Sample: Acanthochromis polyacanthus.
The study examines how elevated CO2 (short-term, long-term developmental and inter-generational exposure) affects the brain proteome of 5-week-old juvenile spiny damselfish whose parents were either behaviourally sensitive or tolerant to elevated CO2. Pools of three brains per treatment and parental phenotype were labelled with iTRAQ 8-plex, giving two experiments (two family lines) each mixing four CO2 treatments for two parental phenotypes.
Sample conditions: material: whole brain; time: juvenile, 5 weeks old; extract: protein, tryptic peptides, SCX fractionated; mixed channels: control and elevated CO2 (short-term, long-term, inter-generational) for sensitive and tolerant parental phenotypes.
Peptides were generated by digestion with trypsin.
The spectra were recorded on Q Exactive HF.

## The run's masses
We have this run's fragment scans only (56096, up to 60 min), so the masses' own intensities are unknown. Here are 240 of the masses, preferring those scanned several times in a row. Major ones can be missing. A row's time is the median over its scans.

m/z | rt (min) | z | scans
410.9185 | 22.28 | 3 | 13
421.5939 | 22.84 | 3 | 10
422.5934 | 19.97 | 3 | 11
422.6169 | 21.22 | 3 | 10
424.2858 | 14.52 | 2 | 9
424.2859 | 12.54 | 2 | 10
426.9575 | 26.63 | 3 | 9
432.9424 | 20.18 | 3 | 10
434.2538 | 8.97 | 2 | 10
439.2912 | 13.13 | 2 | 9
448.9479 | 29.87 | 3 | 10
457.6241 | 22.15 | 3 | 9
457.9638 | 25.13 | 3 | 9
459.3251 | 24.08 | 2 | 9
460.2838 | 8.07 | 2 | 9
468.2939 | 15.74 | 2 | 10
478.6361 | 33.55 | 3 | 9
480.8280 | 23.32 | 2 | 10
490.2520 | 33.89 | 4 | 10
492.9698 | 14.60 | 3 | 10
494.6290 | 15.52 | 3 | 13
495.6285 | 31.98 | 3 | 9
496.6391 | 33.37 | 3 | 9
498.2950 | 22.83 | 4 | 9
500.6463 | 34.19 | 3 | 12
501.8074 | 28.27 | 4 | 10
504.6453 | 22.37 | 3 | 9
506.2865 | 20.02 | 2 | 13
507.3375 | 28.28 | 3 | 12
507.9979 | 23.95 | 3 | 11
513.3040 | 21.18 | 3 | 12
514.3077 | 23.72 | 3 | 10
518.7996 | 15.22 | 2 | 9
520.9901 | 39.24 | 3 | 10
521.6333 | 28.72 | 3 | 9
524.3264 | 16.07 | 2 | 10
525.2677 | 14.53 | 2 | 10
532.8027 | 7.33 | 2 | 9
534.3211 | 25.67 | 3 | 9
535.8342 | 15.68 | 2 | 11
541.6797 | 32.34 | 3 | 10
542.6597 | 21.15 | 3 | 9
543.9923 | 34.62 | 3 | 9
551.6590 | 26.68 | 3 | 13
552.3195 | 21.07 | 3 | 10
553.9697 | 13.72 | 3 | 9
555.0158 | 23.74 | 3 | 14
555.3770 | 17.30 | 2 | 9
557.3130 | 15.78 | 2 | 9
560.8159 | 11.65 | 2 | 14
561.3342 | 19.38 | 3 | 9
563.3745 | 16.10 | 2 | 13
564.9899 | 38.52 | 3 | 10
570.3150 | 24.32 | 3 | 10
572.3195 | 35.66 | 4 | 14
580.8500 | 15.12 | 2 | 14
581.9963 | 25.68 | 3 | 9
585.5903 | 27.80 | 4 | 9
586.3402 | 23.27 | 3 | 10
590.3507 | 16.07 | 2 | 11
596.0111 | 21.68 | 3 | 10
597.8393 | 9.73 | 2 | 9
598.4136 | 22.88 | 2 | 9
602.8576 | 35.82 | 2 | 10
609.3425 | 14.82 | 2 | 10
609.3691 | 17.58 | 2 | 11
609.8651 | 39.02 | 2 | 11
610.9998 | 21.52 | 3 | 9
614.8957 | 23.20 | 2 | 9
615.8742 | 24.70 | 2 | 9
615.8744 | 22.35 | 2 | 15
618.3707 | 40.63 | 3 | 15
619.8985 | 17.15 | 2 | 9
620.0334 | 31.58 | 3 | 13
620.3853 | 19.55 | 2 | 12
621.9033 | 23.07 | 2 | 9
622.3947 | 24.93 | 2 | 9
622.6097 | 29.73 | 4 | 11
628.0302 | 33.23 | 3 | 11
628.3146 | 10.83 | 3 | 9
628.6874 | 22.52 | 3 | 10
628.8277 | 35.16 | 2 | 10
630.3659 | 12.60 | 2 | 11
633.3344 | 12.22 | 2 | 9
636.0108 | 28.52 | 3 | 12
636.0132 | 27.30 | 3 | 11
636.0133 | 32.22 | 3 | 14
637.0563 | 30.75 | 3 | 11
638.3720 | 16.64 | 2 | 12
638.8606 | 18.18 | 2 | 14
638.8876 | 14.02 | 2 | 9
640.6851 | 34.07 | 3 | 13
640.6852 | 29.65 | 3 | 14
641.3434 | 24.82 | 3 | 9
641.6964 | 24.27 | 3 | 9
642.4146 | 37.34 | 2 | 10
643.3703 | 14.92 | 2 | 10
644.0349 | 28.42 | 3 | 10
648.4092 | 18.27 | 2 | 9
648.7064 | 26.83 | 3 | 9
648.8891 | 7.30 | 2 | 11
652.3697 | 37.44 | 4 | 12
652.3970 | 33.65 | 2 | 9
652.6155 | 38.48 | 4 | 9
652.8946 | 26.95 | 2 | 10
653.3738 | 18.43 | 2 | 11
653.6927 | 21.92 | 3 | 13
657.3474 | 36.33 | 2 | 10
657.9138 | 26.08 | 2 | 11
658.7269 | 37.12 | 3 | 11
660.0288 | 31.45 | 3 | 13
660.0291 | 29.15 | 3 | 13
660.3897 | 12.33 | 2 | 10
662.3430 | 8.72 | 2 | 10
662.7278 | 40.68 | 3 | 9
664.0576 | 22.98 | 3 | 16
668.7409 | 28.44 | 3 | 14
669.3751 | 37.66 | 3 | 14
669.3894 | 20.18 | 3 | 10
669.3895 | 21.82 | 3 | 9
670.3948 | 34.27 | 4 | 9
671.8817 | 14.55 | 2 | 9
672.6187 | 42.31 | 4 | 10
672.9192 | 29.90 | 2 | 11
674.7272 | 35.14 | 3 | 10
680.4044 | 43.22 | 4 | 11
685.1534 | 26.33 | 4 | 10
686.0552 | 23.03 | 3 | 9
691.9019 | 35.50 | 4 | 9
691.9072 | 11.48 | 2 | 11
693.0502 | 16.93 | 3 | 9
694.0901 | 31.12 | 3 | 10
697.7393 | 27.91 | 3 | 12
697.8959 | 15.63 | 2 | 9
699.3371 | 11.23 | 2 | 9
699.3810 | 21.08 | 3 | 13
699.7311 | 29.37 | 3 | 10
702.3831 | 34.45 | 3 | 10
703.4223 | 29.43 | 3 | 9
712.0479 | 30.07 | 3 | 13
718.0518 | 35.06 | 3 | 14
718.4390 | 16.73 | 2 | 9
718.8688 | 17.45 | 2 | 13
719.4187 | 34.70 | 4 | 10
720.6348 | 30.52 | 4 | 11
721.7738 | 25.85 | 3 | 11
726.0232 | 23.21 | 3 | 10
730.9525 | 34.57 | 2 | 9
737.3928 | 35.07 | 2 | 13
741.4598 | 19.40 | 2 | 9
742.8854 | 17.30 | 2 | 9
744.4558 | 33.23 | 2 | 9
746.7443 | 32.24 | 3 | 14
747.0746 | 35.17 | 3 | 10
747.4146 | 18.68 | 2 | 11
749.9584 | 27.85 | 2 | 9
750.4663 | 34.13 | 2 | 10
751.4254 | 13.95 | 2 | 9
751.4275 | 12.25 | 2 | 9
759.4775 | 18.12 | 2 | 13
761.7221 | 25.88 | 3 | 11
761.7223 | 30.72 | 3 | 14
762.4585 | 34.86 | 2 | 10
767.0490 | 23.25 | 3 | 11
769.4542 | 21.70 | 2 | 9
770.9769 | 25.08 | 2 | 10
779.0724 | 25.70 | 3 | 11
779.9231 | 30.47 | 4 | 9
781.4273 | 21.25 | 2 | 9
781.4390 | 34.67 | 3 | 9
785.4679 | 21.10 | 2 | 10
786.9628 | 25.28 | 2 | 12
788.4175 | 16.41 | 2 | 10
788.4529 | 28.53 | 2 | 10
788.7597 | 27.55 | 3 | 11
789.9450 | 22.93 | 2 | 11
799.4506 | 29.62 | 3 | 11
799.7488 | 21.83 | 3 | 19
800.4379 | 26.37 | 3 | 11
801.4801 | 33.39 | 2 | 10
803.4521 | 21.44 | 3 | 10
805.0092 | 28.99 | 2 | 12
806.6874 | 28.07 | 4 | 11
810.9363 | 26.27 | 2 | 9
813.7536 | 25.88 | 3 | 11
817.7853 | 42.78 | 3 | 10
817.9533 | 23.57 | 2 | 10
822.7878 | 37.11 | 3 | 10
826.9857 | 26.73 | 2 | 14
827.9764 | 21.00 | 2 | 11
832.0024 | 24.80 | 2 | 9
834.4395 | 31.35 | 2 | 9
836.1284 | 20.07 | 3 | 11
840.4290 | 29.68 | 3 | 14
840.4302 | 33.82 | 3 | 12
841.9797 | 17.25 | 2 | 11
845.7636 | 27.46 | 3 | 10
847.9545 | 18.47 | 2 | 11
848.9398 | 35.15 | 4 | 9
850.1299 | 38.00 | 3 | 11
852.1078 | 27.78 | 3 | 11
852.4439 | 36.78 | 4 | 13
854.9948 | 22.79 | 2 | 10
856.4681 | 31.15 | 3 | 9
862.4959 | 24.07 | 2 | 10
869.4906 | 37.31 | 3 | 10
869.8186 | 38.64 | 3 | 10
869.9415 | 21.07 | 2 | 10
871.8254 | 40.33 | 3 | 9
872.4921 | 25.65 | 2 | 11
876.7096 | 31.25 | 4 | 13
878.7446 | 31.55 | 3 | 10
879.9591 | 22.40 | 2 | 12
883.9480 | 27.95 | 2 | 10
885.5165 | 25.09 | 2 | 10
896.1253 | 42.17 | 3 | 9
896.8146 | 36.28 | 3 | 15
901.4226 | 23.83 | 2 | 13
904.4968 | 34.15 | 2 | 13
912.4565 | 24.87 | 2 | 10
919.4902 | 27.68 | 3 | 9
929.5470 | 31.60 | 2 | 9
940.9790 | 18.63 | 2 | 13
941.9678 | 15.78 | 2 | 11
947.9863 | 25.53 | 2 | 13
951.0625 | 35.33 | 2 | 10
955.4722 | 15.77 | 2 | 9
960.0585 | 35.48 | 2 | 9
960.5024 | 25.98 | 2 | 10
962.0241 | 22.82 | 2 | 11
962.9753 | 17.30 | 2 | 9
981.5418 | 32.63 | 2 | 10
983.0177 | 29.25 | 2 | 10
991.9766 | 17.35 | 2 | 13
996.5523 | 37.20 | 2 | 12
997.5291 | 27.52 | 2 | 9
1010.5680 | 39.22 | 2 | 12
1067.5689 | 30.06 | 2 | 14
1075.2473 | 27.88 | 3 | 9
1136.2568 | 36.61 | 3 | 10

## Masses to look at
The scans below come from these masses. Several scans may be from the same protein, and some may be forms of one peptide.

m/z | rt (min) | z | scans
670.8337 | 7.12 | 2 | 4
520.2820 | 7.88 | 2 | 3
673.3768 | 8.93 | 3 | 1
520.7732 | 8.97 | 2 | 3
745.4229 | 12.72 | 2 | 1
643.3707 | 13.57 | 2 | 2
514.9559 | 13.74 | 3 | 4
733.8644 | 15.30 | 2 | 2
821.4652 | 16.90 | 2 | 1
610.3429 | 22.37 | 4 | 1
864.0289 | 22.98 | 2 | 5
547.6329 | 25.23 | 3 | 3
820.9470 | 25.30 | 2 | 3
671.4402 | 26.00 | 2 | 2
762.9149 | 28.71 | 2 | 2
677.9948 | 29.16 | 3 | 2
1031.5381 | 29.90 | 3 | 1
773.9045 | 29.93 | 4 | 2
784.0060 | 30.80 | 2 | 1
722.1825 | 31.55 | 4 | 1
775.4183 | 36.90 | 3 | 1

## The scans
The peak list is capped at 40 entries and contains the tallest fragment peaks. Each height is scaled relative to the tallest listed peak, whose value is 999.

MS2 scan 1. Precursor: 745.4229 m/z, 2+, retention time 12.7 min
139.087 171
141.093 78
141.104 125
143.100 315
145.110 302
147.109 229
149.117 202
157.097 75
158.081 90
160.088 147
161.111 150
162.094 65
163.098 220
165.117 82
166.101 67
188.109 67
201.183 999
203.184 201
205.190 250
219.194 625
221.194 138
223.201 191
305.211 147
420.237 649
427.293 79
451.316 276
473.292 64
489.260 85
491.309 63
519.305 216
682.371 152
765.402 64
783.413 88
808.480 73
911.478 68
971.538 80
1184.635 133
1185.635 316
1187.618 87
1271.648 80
Fragment matches:
451.32  y1
808.48  y4
971.54  y5
420.24  b1
519.31  b2
682.37  b3
783.41  b4
911.48  b5
765.40  b4-H2O
491.31  a2
305.21  cleaved tag
Peptide candidates:
1) (itraq8)-DVYTQQK(itraq8): confident, 99%
Source protein: Leucine zipper and CTNNBIP1 domain containing (A0A3Q1GAZ2)

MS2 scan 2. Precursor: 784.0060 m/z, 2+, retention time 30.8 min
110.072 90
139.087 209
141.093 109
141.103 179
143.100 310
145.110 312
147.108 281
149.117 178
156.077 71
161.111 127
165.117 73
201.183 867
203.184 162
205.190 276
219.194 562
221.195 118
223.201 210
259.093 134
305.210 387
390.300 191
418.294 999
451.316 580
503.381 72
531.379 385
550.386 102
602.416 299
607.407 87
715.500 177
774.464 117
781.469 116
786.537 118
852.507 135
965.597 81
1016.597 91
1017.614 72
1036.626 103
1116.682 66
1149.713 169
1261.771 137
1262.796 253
Fragment matches:
451.32  y1
550.39  y2
607.41  y3
781.47  y5
852.51  y6
965.60  y7
1036.63  y8
1149.71  y9
418.29  b1
531.38  b2
602.42  b3
715.50  b4
786.54  b5
1017.61  b8
1116.68  b9
390.30  a1
503.38  a2
305.21  cleaved tag
Peptide candidates:
1) (itraq8)-ILALASSGVK(itraq8): confident, 99%
Source protein: Leucine zipper and CTNNBIP1 domain containing (A0A3Q1GAZ2)

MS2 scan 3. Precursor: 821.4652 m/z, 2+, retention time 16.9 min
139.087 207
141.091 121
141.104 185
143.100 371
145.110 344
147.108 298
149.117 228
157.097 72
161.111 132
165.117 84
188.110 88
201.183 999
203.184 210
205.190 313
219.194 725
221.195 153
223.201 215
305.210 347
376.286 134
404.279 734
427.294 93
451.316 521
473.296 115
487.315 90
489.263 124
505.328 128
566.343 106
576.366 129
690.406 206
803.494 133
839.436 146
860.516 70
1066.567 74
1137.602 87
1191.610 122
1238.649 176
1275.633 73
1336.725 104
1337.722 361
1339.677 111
Fragment matches:
451.32  y1
566.34  y2
839.44  y5
1066.57  y7
1137.60  y8
1238.65  y9
404.28  b1
505.33  b2
576.37  b3
690.41  b4
803.49  b5
860.52  b6
1191.61  b9
487.32  b2-H2O
376.29  a1
305.21  cleaved tag
Peptide candidates:
1) (itraq8)-VTANLGSEDK(itraq8): confident, 99%
Source protein: Leucine zipper and CTNNBIP1 domain containing (A0A3Q1GAZ2)

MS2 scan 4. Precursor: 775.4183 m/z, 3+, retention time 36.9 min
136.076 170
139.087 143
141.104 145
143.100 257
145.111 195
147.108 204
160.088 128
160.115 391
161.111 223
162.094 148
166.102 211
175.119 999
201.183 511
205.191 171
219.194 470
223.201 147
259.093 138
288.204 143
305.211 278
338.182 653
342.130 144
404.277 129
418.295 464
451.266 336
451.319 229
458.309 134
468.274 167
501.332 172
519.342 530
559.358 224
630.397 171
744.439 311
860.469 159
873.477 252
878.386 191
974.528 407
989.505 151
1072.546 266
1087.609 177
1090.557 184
Fragment matches:
175.12  y1
288.20  y2
458.31  y4
559.36  y5
630.40  y6
744.44  y7
873.48  y8
974.53  y9
1087.61  y10
418.30  b1
519.34  b2
860.47  b5
989.51  b6
1090.56  b7
501.33  b2-H2O
1072.55  b7-H2O
342.13  int(PED)
305.21  cleaved tag
Peptide candidates:
1) (itraq8)-LTPEDETFLTENATAVLR: probable, 90%
Source protein: Leucine zipper and CTNNBIP1 domain containing (A0A3Q1GAZ2)

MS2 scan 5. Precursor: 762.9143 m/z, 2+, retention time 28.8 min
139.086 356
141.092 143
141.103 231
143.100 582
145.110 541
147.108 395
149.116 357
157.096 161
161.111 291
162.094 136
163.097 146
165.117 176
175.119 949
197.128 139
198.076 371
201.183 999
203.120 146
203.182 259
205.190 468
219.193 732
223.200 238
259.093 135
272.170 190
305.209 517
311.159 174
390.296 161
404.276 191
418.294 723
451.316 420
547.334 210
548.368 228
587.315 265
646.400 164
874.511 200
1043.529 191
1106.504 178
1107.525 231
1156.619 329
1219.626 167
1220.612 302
Fragment matches:
175.12  y1
1107.53  y9
418.29  b1
547.33  b2
646.40  b3
874.51  b5
1043.53  y9-CH4SO
390.30  a1
305.21  cleaved tag
Peptide candidates:
1) (itraq8)-IEVIDIM(ox)TDR: confident, 99%
Source protein: Heterogeneous nuclear ribonucleoprotein A1 (A0A3Q1GWP5)

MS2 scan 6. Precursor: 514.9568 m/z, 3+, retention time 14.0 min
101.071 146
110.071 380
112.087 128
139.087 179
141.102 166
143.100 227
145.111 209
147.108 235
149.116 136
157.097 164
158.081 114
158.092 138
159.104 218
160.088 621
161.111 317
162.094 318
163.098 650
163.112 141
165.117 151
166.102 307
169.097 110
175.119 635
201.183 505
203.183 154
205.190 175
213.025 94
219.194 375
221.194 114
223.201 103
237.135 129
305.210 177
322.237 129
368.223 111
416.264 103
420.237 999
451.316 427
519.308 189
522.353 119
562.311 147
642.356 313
Fragment matches:
175.12  y1
416.26  y3
642.36  y5
562.31  y9++
420.24  b1
519.31  b2
158.09  y1-NH3
101.07  imm(Q)
112.09  imm(R-NH3)
305.21  cleaved tag
Peptide candidates:
1) (itraq8)-DVPREPEQLR: confident, 99%
Source protein: Heterogeneous nuclear ribonucleoprotein A1 (A0A3Q1GWP5)

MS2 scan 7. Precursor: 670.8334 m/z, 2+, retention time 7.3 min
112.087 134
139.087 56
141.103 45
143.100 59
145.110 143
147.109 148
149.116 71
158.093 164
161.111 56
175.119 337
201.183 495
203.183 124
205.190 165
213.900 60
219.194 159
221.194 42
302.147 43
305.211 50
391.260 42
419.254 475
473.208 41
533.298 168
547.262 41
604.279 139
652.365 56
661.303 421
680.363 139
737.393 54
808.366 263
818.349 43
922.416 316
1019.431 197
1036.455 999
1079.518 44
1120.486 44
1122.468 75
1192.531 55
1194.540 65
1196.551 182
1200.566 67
Fragment matches:
175.12  y1
547.26  y7
604.28  y8
661.30  y9
808.37  y10
922.42  y11
419.25  b1
533.30  b2
680.36  b3
737.39  b4
1079.52  b10
158.09  y1-NH3
302.15  y3-NH3
473.21  y6-NH3
391.26  a1
652.37  a3
112.09  imm(R-NH3)
305.21  cleaved tag
Peptide candidates:
1) (itraq8)-NNFGGGGGGGSR: confident, 99%
Source protein: Heterogeneous nuclear ribonucleoprotein A1 (A0A3Q1GWP5)

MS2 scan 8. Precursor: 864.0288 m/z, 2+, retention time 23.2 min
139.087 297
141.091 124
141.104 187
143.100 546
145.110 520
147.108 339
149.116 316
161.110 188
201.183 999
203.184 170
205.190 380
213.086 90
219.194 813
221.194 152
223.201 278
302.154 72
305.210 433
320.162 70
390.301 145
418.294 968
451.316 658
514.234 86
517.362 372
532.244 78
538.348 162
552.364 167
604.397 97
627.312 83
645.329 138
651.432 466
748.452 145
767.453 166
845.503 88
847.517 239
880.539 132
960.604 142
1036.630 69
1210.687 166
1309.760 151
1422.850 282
Fragment matches: -
Peptide candidates: unidentified

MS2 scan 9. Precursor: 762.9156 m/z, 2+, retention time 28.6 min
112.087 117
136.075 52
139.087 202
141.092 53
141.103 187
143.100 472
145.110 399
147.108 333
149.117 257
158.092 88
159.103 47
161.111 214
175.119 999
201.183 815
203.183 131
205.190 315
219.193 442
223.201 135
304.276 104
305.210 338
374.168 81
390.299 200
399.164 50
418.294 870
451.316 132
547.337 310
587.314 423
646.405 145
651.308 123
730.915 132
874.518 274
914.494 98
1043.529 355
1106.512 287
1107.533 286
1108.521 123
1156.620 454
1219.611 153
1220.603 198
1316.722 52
Same precursor as scan 5 and at about the same time. The peaks in common include scan 5's b1, b2, b3, b5, y1 and y9.
Fragment matches:
175.12  y1
651.31  y5
1107.53  y9
418.29  b1
547.34  b2
646.41  b3
874.52  b5
158.09  y1-NH3
374.17  y3-NH3
587.31  y5-CH4SO
914.49  y8-CH4SO
1043.53  y9-CH4SO
390.30  a1
730.92  prec-CH4SO++
112.09  imm(R-NH3)
305.21  cleaved tag
Peptide candidates:
1) (itraq8)-IEVIDIM(ox)TDR: confident, 99%
Source protein: Heterogeneous nuclear ribonucleoprotein A1 (A0A3Q1GWP5)

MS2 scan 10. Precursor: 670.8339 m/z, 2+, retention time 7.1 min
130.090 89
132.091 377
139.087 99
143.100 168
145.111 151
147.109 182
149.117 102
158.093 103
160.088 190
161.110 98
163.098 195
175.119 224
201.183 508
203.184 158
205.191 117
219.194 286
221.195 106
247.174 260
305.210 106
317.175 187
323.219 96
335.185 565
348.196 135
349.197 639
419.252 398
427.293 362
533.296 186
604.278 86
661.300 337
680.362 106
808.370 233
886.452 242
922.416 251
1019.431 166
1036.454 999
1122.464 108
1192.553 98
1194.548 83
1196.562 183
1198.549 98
Same precursor as scan 7 and at about the same time. Recurring here: scan 7's b1, b2, b3, y1, y8, y9, y10 and y11.
Fragment matches:
175.12  y1
604.28  y8
661.30  y9
808.37  y10
922.42  y11
419.25  b1
533.30  b2
680.36  b3
158.09  y1-NH3
305.21  cleaved tag
Peptide candidates:
1) (itraq8)-NNFGGGGGGGSR: probable, 90%
Source protein: Heterogeneous nuclear ribonucleoprotein A1 (A0A3Q1GWP5)

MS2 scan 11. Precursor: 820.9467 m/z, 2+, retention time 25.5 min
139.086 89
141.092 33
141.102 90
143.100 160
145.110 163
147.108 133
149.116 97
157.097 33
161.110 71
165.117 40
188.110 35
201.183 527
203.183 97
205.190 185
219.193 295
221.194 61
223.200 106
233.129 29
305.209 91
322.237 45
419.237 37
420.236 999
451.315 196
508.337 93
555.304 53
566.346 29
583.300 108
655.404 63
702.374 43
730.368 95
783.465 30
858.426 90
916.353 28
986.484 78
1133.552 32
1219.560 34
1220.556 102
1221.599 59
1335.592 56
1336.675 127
Fragment matches:
451.32  y1
508.34  y2
655.40  y3
783.47  y4
420.24  b1
583.30  b2
730.37  b3
858.43  b4
986.48  b5
1133.55  b6
555.30  a2
702.37  a3
305.21  cleaved tag
Peptide candidates:
1) (itraq8)-DYFQQFGK(itraq8): confident, 99%
Source protein: Heterogeneous nuclear ribonucleoprotein A1 (A0A3Q1GWP5)

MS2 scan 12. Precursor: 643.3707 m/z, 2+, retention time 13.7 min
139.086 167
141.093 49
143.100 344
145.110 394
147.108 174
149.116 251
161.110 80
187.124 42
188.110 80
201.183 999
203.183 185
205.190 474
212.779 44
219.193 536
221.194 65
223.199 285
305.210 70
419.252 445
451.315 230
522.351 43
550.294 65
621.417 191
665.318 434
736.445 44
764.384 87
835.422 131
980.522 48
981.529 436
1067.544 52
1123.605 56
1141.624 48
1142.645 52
Fragment matches: -
Peptide candidates: no confident match

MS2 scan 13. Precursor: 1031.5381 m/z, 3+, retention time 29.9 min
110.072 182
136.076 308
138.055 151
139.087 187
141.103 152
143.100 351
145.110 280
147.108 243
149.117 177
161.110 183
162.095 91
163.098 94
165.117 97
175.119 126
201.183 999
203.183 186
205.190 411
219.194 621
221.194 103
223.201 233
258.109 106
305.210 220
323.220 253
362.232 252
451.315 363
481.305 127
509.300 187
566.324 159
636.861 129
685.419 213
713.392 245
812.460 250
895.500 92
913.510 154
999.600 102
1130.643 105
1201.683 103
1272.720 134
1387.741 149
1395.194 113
Fragment matches:
451.32  y1
685.42  y3
999.60  y6
1130.64  y7
1201.68  y8
1272.72  y9
636.86  y9++
1387.74  y10
362.23  b1
509.30  b2
566.32  b3
713.39  b4
812.46  b5
913.51  b6
895.50  b6-H2O
481.31  a2
258.11  int(DAA)
110.07  imm(H)
136.08  imm(Y)
305.21  cleaved tag
Peptide candidates:
1) (itraq8)-GFGFVTYSSVQEVDAAMASRPHK(itraq8): confident, 99%
Source protein: Heterogeneous nuclear ribonucleoprotein A1 (A0A3Q1GWP5)

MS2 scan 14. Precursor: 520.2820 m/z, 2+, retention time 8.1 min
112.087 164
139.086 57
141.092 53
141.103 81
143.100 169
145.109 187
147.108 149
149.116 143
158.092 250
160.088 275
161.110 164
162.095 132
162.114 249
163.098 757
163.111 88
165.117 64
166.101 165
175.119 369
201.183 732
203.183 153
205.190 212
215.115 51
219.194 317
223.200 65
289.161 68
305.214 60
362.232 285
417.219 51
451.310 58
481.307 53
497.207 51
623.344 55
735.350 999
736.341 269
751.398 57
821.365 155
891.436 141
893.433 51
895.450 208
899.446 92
Fragment matches:
175.12  y1
289.16  y3
417.22  y4
362.23  b1
623.34  b3
751.40  b4
158.09  y1-NH3
215.12  y2-NH3
481.31  a2
112.09  imm(R-NH3)
305.21  cleaved tag
Peptide candidates:
1) (itraq8)-GFNQGGR: probable, 95%
Source protein: Heterogeneous nuclear ribonucleoprotein A1 (A0A3Q1GWP5)

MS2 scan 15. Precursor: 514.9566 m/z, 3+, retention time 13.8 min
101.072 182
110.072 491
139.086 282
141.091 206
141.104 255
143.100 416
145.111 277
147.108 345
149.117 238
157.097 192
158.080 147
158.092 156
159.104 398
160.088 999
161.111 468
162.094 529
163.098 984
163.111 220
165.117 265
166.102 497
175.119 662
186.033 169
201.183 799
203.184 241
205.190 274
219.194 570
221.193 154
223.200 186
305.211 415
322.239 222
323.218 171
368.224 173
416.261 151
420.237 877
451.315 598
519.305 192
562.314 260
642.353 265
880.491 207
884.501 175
Same precursor as scan 6 and at about the same time. Shared peaks include scan 6's b1, b2, y1, y3, y5 and y9++.
Fragment matches:
175.12  y1
416.26  y3
642.35  y5
562.31  y9++
420.24  b1
519.31  b2
158.09  y1-NH3
101.07  imm(Q)
305.21  cleaved tag
Peptide candidates:
1) (itraq8)-DVPREPEQLR: confident, 99%
Source protein: Heterogeneous nuclear ribonucleoprotein A1 (A0A3Q1GWP5)

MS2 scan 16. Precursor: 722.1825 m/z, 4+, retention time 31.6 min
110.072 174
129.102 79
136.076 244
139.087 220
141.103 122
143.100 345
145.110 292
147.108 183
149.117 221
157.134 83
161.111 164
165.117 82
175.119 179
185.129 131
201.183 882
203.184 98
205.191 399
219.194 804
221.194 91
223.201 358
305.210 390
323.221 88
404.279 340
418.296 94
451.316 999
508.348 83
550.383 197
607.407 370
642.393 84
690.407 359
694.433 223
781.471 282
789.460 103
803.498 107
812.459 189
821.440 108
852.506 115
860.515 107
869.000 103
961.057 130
Relative to scan 3, this peptide measures about 1243.79 Da heavier. The peaks in common include scan 3's b1, b4, b5, b6 and y1.
Fragment matches:
451.32  y1
550.38  y2
607.41  y3
694.43  y4
781.47  y5
852.51  y6
404.28  b1
690.41  b4
803.50  b5
860.52  b6
812.46  b10++
869.00  b11++
961.06  b13++
305.21  cleaved tag
Peptide candidates:
1) (itraq8)-VTANLGSEDK(itraq8)ILALASSGVK(itraq8): confident, 99%
Source protein: Leucine zipper and CTNNBIP1 domain containing (A0A3Q1GAZ2)

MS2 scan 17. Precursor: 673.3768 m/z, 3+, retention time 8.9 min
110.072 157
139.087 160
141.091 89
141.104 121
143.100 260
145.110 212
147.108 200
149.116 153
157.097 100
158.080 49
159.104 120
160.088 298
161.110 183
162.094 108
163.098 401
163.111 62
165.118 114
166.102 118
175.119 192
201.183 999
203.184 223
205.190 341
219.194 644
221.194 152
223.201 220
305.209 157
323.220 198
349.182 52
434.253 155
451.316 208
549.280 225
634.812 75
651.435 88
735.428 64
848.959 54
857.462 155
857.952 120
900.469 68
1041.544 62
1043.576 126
Fragment matches:
451.32  y1
651.44  y3
735.43  y11++
434.25  b1
549.28  b2
634.81  b9++
110.07  imm(H)
305.21  cleaved tag
Peptide candidates:
1) (itraq8)-EDSNRPGAHVTVK(itraq8): probable, 90%
Source protein: Heterogeneous nuclear ribonucleoprotein A1 (A0A3Q1GWP5)

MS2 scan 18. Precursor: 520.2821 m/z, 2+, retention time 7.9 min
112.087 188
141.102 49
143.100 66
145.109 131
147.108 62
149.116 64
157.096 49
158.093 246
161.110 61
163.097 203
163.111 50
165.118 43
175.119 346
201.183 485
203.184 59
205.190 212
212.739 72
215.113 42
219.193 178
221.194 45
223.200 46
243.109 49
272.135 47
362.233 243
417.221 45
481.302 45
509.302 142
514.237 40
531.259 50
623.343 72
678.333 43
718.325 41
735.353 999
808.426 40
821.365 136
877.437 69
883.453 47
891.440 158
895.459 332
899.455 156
Same precursor as scan 14 and at about the same time. Shared peaks include scan 14's b1, b3, y1 and y4.
Fragment matches:
175.12  y1
417.22  y4
531.26  y5
678.33  y6
362.23  b1
509.30  b2
623.34  b3
808.43  b5
158.09  y1-NH3
215.11  y2-NH3
272.14  y3-NH3
514.24  y5-NH3
481.30  a2
243.11  int(QGG)
112.09  imm(R-NH3)
Peptide candidates:
1) (itraq8)-GFNQGGR: confident, 99%
Source protein: Heterogeneous nuclear ribonucleoprotein A1 (A0A3Q1GWP5)

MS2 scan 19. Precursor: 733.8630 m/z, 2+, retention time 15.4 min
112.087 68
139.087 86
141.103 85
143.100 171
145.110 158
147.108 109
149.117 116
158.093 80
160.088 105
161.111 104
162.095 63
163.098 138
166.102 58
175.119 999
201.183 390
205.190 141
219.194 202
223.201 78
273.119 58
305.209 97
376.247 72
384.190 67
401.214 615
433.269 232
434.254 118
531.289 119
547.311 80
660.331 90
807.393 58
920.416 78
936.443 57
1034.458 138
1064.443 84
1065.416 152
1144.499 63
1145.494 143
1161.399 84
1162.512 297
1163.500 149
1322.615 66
Fragment matches:
175.12  y1
531.29  y4
660.33  y5
920.42  y7
1034.46  y8
433.27  b1
547.31  b2
807.39  b4
936.44  b5
158.09  y1-NH3
273.12  y2-NH3
112.09  imm(R-NH3)
Peptide candidates:
1) (itraq8)-QNMEEQLDR: confident, 99%
Source protein: Leucine zipper and CTNNBIP1 domain containing (A0A3Q1GAZ2)

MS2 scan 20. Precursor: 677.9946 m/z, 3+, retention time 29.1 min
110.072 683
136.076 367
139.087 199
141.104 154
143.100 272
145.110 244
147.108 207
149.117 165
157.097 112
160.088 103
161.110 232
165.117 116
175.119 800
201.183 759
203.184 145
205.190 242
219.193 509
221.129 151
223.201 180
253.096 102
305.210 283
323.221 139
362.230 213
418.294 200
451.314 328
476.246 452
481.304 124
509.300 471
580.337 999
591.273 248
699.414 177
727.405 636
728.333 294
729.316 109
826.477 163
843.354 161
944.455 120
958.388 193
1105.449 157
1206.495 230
Fragment matches:
175.12  y1
476.25  y4
591.27  y5
728.33  y6
843.35  y7
958.39  y8
1105.45  y9
1206.50  y10
362.23  b1
509.30  b2
580.34  b3
727.41  b4
826.48  b5
481.30  a2
699.41  a4
110.07  imm(H)
305.21  cleaved tag
Peptide candidates:
1) (itraq8)-GFAFVTFDDHDSVDR: confident, 99%
Source protein: Heterogeneous nuclear ribonucleoprotein A1 (A0A3Q1GWP5)

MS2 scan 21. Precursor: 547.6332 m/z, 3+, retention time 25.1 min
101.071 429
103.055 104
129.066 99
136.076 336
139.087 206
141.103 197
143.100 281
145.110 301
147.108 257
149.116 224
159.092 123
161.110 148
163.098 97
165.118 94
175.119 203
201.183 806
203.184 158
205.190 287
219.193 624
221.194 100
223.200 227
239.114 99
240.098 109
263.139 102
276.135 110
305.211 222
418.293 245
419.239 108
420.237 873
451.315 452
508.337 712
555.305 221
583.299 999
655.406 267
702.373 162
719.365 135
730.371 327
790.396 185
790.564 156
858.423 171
The same neutral mass as scan 11, in a different charge state and at about the same time. Shared peaks include that scan's b1, b2, b3, b4, y1, y2 and y3.
Fragment matches:
451.32  y1
508.34  y2
655.41  y3
420.24  b1
583.30  b2
730.37  b3
858.42  b4
555.31  a2
702.37  a3
276.14  int(FQ)
101.07  imm(Q)
136.08  imm(Y)
305.21  cleaved tag
Peptide candidates:
1) (itraq8)-DYFQQFGK(itraq8): confident, 99%
Source protein: Heterogeneous nuclear ribonucleoprotein A1 (A0A3Q1GWP5)

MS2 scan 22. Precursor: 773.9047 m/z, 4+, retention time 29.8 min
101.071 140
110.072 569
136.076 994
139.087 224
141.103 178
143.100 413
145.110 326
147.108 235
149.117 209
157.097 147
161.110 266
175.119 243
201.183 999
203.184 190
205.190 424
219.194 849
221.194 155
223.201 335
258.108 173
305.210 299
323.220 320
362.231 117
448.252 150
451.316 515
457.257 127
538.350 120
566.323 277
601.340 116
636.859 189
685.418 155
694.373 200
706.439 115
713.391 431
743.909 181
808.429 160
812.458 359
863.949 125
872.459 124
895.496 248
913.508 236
Same neutral mass as scan 13, at another charge and at about the same time. Recurring here: scan 13's b1, b3, b4, b5, b6, y1 and y9++.
Fragment matches:
451.32  y1
601.34  y8++
636.86  y9++
694.37  y10++
743.91  y11++
808.43  y12++
872.46  y13++
362.23  b1
566.32  b3
713.39  b4
812.46  b5
913.51  b6
863.95  y13-NH3++
895.50  b6-H2O
258.11  int(QE)
101.07  imm(Q)
110.07  imm(H)
136.08  imm(Y)
305.21  cleaved tag
Peptide candidates:
1) (itraq8)-GFGFVTYSSVQEVDAAMASRPHK(itraq8): confident, 99%
Source protein: Heterogeneous nuclear ribonucleoprotein A1 (A0A3Q1GWP5)

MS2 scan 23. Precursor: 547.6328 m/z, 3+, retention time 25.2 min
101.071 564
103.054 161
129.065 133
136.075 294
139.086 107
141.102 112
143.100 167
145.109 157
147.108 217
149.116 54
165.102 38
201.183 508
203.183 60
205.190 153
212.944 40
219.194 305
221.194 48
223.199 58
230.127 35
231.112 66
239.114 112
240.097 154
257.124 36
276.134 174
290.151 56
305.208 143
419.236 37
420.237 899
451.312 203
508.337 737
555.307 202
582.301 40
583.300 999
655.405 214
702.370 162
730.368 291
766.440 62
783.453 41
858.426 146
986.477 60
The same precursor as scan 21 and at about the same time. Recurring here: that scan's b1, b2, b3, b4, y1, y2 and y3.
Fragment matches:
451.31  y1
508.34  y2
655.41  y3
420.24  b1
583.30  b2
730.37  b3
858.43  b4
986.48  b5
766.44  y4-NH3
555.31  a2
702.37  a3
257.12  int(QQ)
276.13  int(FQ)
101.07  imm(Q)
136.08  imm(Y)
Peptide candidates:
1) (itraq8)-DYFQQFGK(itraq8): confident, 99%
Source protein: Heterogeneous nuclear ribonucleoprotein A1 (A0A3Q1GWP5)

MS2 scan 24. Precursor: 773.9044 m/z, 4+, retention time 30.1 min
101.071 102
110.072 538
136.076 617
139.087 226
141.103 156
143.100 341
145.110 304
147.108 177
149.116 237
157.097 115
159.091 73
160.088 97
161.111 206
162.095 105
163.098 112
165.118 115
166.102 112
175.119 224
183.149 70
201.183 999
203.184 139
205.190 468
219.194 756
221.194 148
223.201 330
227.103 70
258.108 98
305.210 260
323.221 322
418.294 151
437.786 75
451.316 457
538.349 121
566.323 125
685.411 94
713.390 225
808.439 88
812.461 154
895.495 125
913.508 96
The same precursor as scan 22 and at about the same time. Recurring here: that scan's b3, b4, b5, b6, y1 and y12++.
Fragment matches:
451.32  y1
808.44  y12++
566.32  b3
713.39  b4
812.46  b5
913.51  b6
895.50  b6-H2O
258.11  int(DAA)
101.07  imm(Q)
110.07  imm(H)
136.08  imm(Y)
305.21  cleaved tag
Peptide candidates:
1) (itraq8)-GFGFVTYSSVQEVDAAMASRPHK(itraq8): probable, 90%
Source protein: Heterogeneous nuclear ribonucleoprotein A1 (A0A3Q1GWP5)

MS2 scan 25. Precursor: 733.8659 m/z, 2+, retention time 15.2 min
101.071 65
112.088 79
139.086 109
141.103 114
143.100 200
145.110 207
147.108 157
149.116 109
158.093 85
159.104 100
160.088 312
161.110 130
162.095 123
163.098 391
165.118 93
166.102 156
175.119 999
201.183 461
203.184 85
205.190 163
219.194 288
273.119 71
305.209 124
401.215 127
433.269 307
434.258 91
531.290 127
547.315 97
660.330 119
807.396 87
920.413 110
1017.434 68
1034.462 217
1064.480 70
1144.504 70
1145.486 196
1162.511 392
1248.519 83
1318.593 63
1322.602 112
The same precursor as scan 19 and at about the same time. The peaks in common include that scan's b1, b2, b4, y1, y4, y5, y7 and y8.
Fragment matches:
175.12  y1
531.29  y4
660.33  y5
920.41  y7
1034.46  y8
433.27  b1
547.32  b2
807.40  b4
1064.48  b6
158.09  y1-NH3
273.12  y2-NH3
1017.43  y8-NH3
101.07  imm(Q)
112.09  imm(R-NH3)
Peptide candidates:
1) (itraq8)-QNMEEQLDR: confident, 99%
Source protein: Leucine zipper and CTNNBIP1 domain containing (A0A3Q1GAZ2)

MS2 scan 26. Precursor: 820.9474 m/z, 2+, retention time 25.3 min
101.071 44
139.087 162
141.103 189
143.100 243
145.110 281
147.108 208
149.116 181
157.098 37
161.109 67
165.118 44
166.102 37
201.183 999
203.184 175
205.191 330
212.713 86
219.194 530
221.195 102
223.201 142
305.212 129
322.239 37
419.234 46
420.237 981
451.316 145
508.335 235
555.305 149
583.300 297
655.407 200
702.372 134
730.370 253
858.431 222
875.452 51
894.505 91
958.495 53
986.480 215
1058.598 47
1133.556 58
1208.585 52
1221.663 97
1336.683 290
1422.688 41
The same precursor as scan 11 and at about the same time. The peaks in common include scan 11's b2, b3, b4, b5, b6, y1, y2 and y3.
Fragment matches:
451.32  y1
508.34  y2
655.41  y3
1058.60  y6
1221.66  y7
420.24  b1
583.30  b2
730.37  b3
858.43  b4
986.48  b5
1133.56  b6
894.51  y5-NH3
555.31  a2
702.37  a3
958.50  a5
101.07  imm(Q)
305.21  cleaved tag
Peptide candidates:
1) (itraq8)-DYFQQFGK(itraq8): confident, 99%
Source protein: Heterogeneous nuclear ribonucleoprotein A1 (A0A3Q1GWP5)

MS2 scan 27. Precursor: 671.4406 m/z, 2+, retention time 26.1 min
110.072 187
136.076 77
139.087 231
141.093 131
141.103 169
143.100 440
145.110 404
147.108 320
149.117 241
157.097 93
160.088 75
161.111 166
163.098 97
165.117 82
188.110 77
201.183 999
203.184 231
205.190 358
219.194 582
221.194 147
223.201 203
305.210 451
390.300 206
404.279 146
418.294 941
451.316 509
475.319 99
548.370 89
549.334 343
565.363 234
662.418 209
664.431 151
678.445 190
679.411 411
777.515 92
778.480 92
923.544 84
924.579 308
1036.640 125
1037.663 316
Fragment matches:
451.32  y1
678.45  y4
777.52  y5
924.58  y6
418.29  b1
565.36  b2
664.43  b3
778.48  b5
390.30  a1
305.21  cleaved tag
Peptide candidates:
1) (itraq8)-IFVGGIK(itraq8): likely, 80%
2) (itraq8)-IFVGGLK(itraq8): unlikely, 15%
Source protein: Heterogeneous nuclear ribonucleoprotein A1 (A0A3Q1GWP5)

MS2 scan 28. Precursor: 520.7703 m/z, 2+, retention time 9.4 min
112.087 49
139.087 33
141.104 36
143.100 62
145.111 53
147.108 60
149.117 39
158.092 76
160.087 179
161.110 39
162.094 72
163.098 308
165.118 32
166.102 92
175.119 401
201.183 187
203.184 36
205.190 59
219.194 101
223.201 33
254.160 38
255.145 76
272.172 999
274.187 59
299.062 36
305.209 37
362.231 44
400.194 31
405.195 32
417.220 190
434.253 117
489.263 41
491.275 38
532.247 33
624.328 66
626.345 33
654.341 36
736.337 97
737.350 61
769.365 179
Compared with scan 18, this peptide measures about 0.98 Da heavier. The peaks in common include that scan's b1, y1 and y4. Shifted by that mass: that scan's b3 to 624.33, y5 to 532.25.
Fragment matches:
175.12  y1
417.22  y4
532.25  y5
362.23  b1
624.33  b3
158.09  y1-NH3
400.19  y4-NH3
112.09  imm(R-NH3)
Peptide candidates:
1) (itraq8)-GFN(deam)QGGR: probable, 90%
Source protein: Heterogeneous nuclear ribonucleoprotein A1 (A0A3Q1GWP5)

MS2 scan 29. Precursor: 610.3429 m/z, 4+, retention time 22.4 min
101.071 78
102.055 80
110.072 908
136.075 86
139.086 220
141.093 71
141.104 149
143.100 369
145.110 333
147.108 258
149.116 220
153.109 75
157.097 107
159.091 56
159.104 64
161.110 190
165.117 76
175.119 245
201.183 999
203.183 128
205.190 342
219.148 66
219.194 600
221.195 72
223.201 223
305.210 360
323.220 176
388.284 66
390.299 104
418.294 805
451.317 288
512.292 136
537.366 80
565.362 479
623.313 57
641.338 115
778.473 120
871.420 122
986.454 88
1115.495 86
Fragment matches:
175.12  y1
512.29  y4
641.34  y5
871.42  y7
986.45  y8
1115.50  y9
418.29  b1
565.36  b2
778.47  b5
390.30  a1
537.37  a2
102.06  imm(E)
110.07  imm(H)
305.21  cleaved tag
Peptide candidates:
1) (itraq8)-IFVGGIK(itraq8)EDTEESHLR: confident, 99%
Source protein: Heterogeneous nuclear ribonucleoprotein A1 (A0A3Q1GWP5)

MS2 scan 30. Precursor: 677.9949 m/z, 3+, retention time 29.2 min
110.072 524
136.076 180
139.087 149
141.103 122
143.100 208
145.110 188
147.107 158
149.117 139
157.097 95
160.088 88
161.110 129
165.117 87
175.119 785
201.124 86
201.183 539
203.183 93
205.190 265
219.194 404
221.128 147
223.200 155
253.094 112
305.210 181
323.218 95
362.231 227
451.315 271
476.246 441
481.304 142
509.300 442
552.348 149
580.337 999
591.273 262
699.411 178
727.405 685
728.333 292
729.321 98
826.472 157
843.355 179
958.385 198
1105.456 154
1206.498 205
The same precursor as scan 20 and at about the same time. The peaks in common include scan 20's y1, y4, y5, y6, y7, y8, y9 and y10.
Fragment matches:
175.12  y1
476.25  y4
591.27  y5
728.33  y6
843.36  y7
958.39  y8
1105.46  y9
1206.50  y10
362.23  b1
509.30  b2
580.34  b3
727.41  b4
826.47  b5
481.30  a2
552.35  a3
699.41  a4
201.12  int(VT)
253.09  int(DH)
110.07  imm(H)
305.21  cleaved tag
Peptide candidates:
1) (itraq8)-GFAFVTFDDHDSVDR: confident, 99%
Source protein: Heterogeneous nuclear ribonucleoprotein A1 (A0A3Q1GWP5)

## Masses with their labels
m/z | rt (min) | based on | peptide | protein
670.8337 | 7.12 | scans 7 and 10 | (itraq8)-NNFGGGGGGGSR | Heterogeneous nuclear ribonucleoprotein A1 (A0A3Q1GWP5)
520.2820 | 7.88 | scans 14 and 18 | (itraq8)-GFNQGGR | Heterogeneous nuclear ribonucleoprotein A1 (A0A3Q1GWP5)
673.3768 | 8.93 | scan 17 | (itraq8)-EDSNRPGAHVTVK(itraq8) | Heterogeneous nuclear ribonucleoprotein A1 (A0A3Q1GWP5)
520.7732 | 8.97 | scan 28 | (itraq8)-GFN(deam)QGGR | Heterogeneous nuclear ribonucleoprotein A1 (A0A3Q1GWP5)
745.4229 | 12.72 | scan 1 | (itraq8)-DVYTQQK(itraq8) | Leucine zipper and CTNNBIP1 domain containing (A0A3Q1GAZ2)
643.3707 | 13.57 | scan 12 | unknown | -
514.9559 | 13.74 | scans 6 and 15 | (itraq8)-DVPREPEQLR | Heterogeneous nuclear ribonucleoprotein A1 (A0A3Q1GWP5)
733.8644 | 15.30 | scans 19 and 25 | (itraq8)-QNMEEQLDR | Leucine zipper and CTNNBIP1 domain containing (A0A3Q1GAZ2)
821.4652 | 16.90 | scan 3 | (itraq8)-VTANLGSEDK(itraq8) | Leucine zipper and CTNNBIP1 domain containing (A0A3Q1GAZ2)
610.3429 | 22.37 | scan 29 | (itraq8)-IFVGGIK(itraq8)EDTEESHLR | Heterogeneous nuclear ribonucleoprotein A1 (A0A3Q1GWP5)
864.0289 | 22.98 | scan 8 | unknown | -
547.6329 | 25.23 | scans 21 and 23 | (itraq8)-DYFQQFGK(itraq8) | Heterogeneous nuclear ribonucleoprotein A1 (A0A3Q1GWP5)
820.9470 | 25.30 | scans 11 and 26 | (itraq8)-DYFQQFGK(itraq8) | Heterogeneous nuclear ribonucleoprotein A1 (A0A3Q1GWP5)
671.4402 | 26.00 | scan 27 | (itraq8)-IFVGGIK(itraq8) (I or L uncertain) | Heterogeneous nuclear ribonucleoprotein A1 (A0A3Q1GWP5)
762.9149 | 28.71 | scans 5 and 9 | (itraq8)-IEVIDIM(ox)TDR | Heterogeneous nuclear ribonucleoprotein A1 (A0A3Q1GWP5)
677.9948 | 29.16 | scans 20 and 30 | (itraq8)-GFAFVTFDDHDSVDR | Heterogeneous nuclear ribonucleoprotein A1 (A0A3Q1GWP5)
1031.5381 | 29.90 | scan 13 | (itraq8)-GFGFVTYSSVQEVDAAMASRPHK(itraq8) | Heterogeneous nuclear ribonucleoprotein A1 (A0A3Q1GWP5)
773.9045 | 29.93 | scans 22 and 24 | (itraq8)-GFGFVTYSSVQEVDAAMASRPHK(itraq8) | Heterogeneous nuclear ribonucleoprotein A1 (A0A3Q1GWP5)
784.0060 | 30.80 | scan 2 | (itraq8)-ILALASSGVK(itraq8) | Leucine zipper and CTNNBIP1 domain containing (A0A3Q1GAZ2)
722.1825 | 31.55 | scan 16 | (itraq8)-VTANLGSEDK(itraq8)ILALASSGVK(itraq8) | Leucine zipper and CTNNBIP1 domain containing (A0A3Q1GAZ2)
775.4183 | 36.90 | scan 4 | (itraq8)-LTPEDETFLTENATAVLR | Leucine zipper and CTNNBIP1 domain containing (A0A3Q1GAZ2)

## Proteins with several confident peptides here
- Scans 1, 2, 3, 4, 16, 19 and 25: 6 peptides of Leucine zipper and CTNNBIP1 domain containing (A0A3Q1GAZ2). These scans cover residues 14-22, 125-131, 145-162 and 167-186 of its 189 residues.
- Scans 5, 6, 7, 9, 10, 11, 13, 14, 15, 17, 18, 20, 21, 22, 23, 24, 26, 27, 28, 29 and 30: 10 peptides of Heterogeneous nuclear ribonucleoprotein A1 (A0A3Q1GWP5). These scans cover residues 4-13, 55-77, 92-104, 106-139, 146-160, 208-214 and 300-311 of its 331 residues.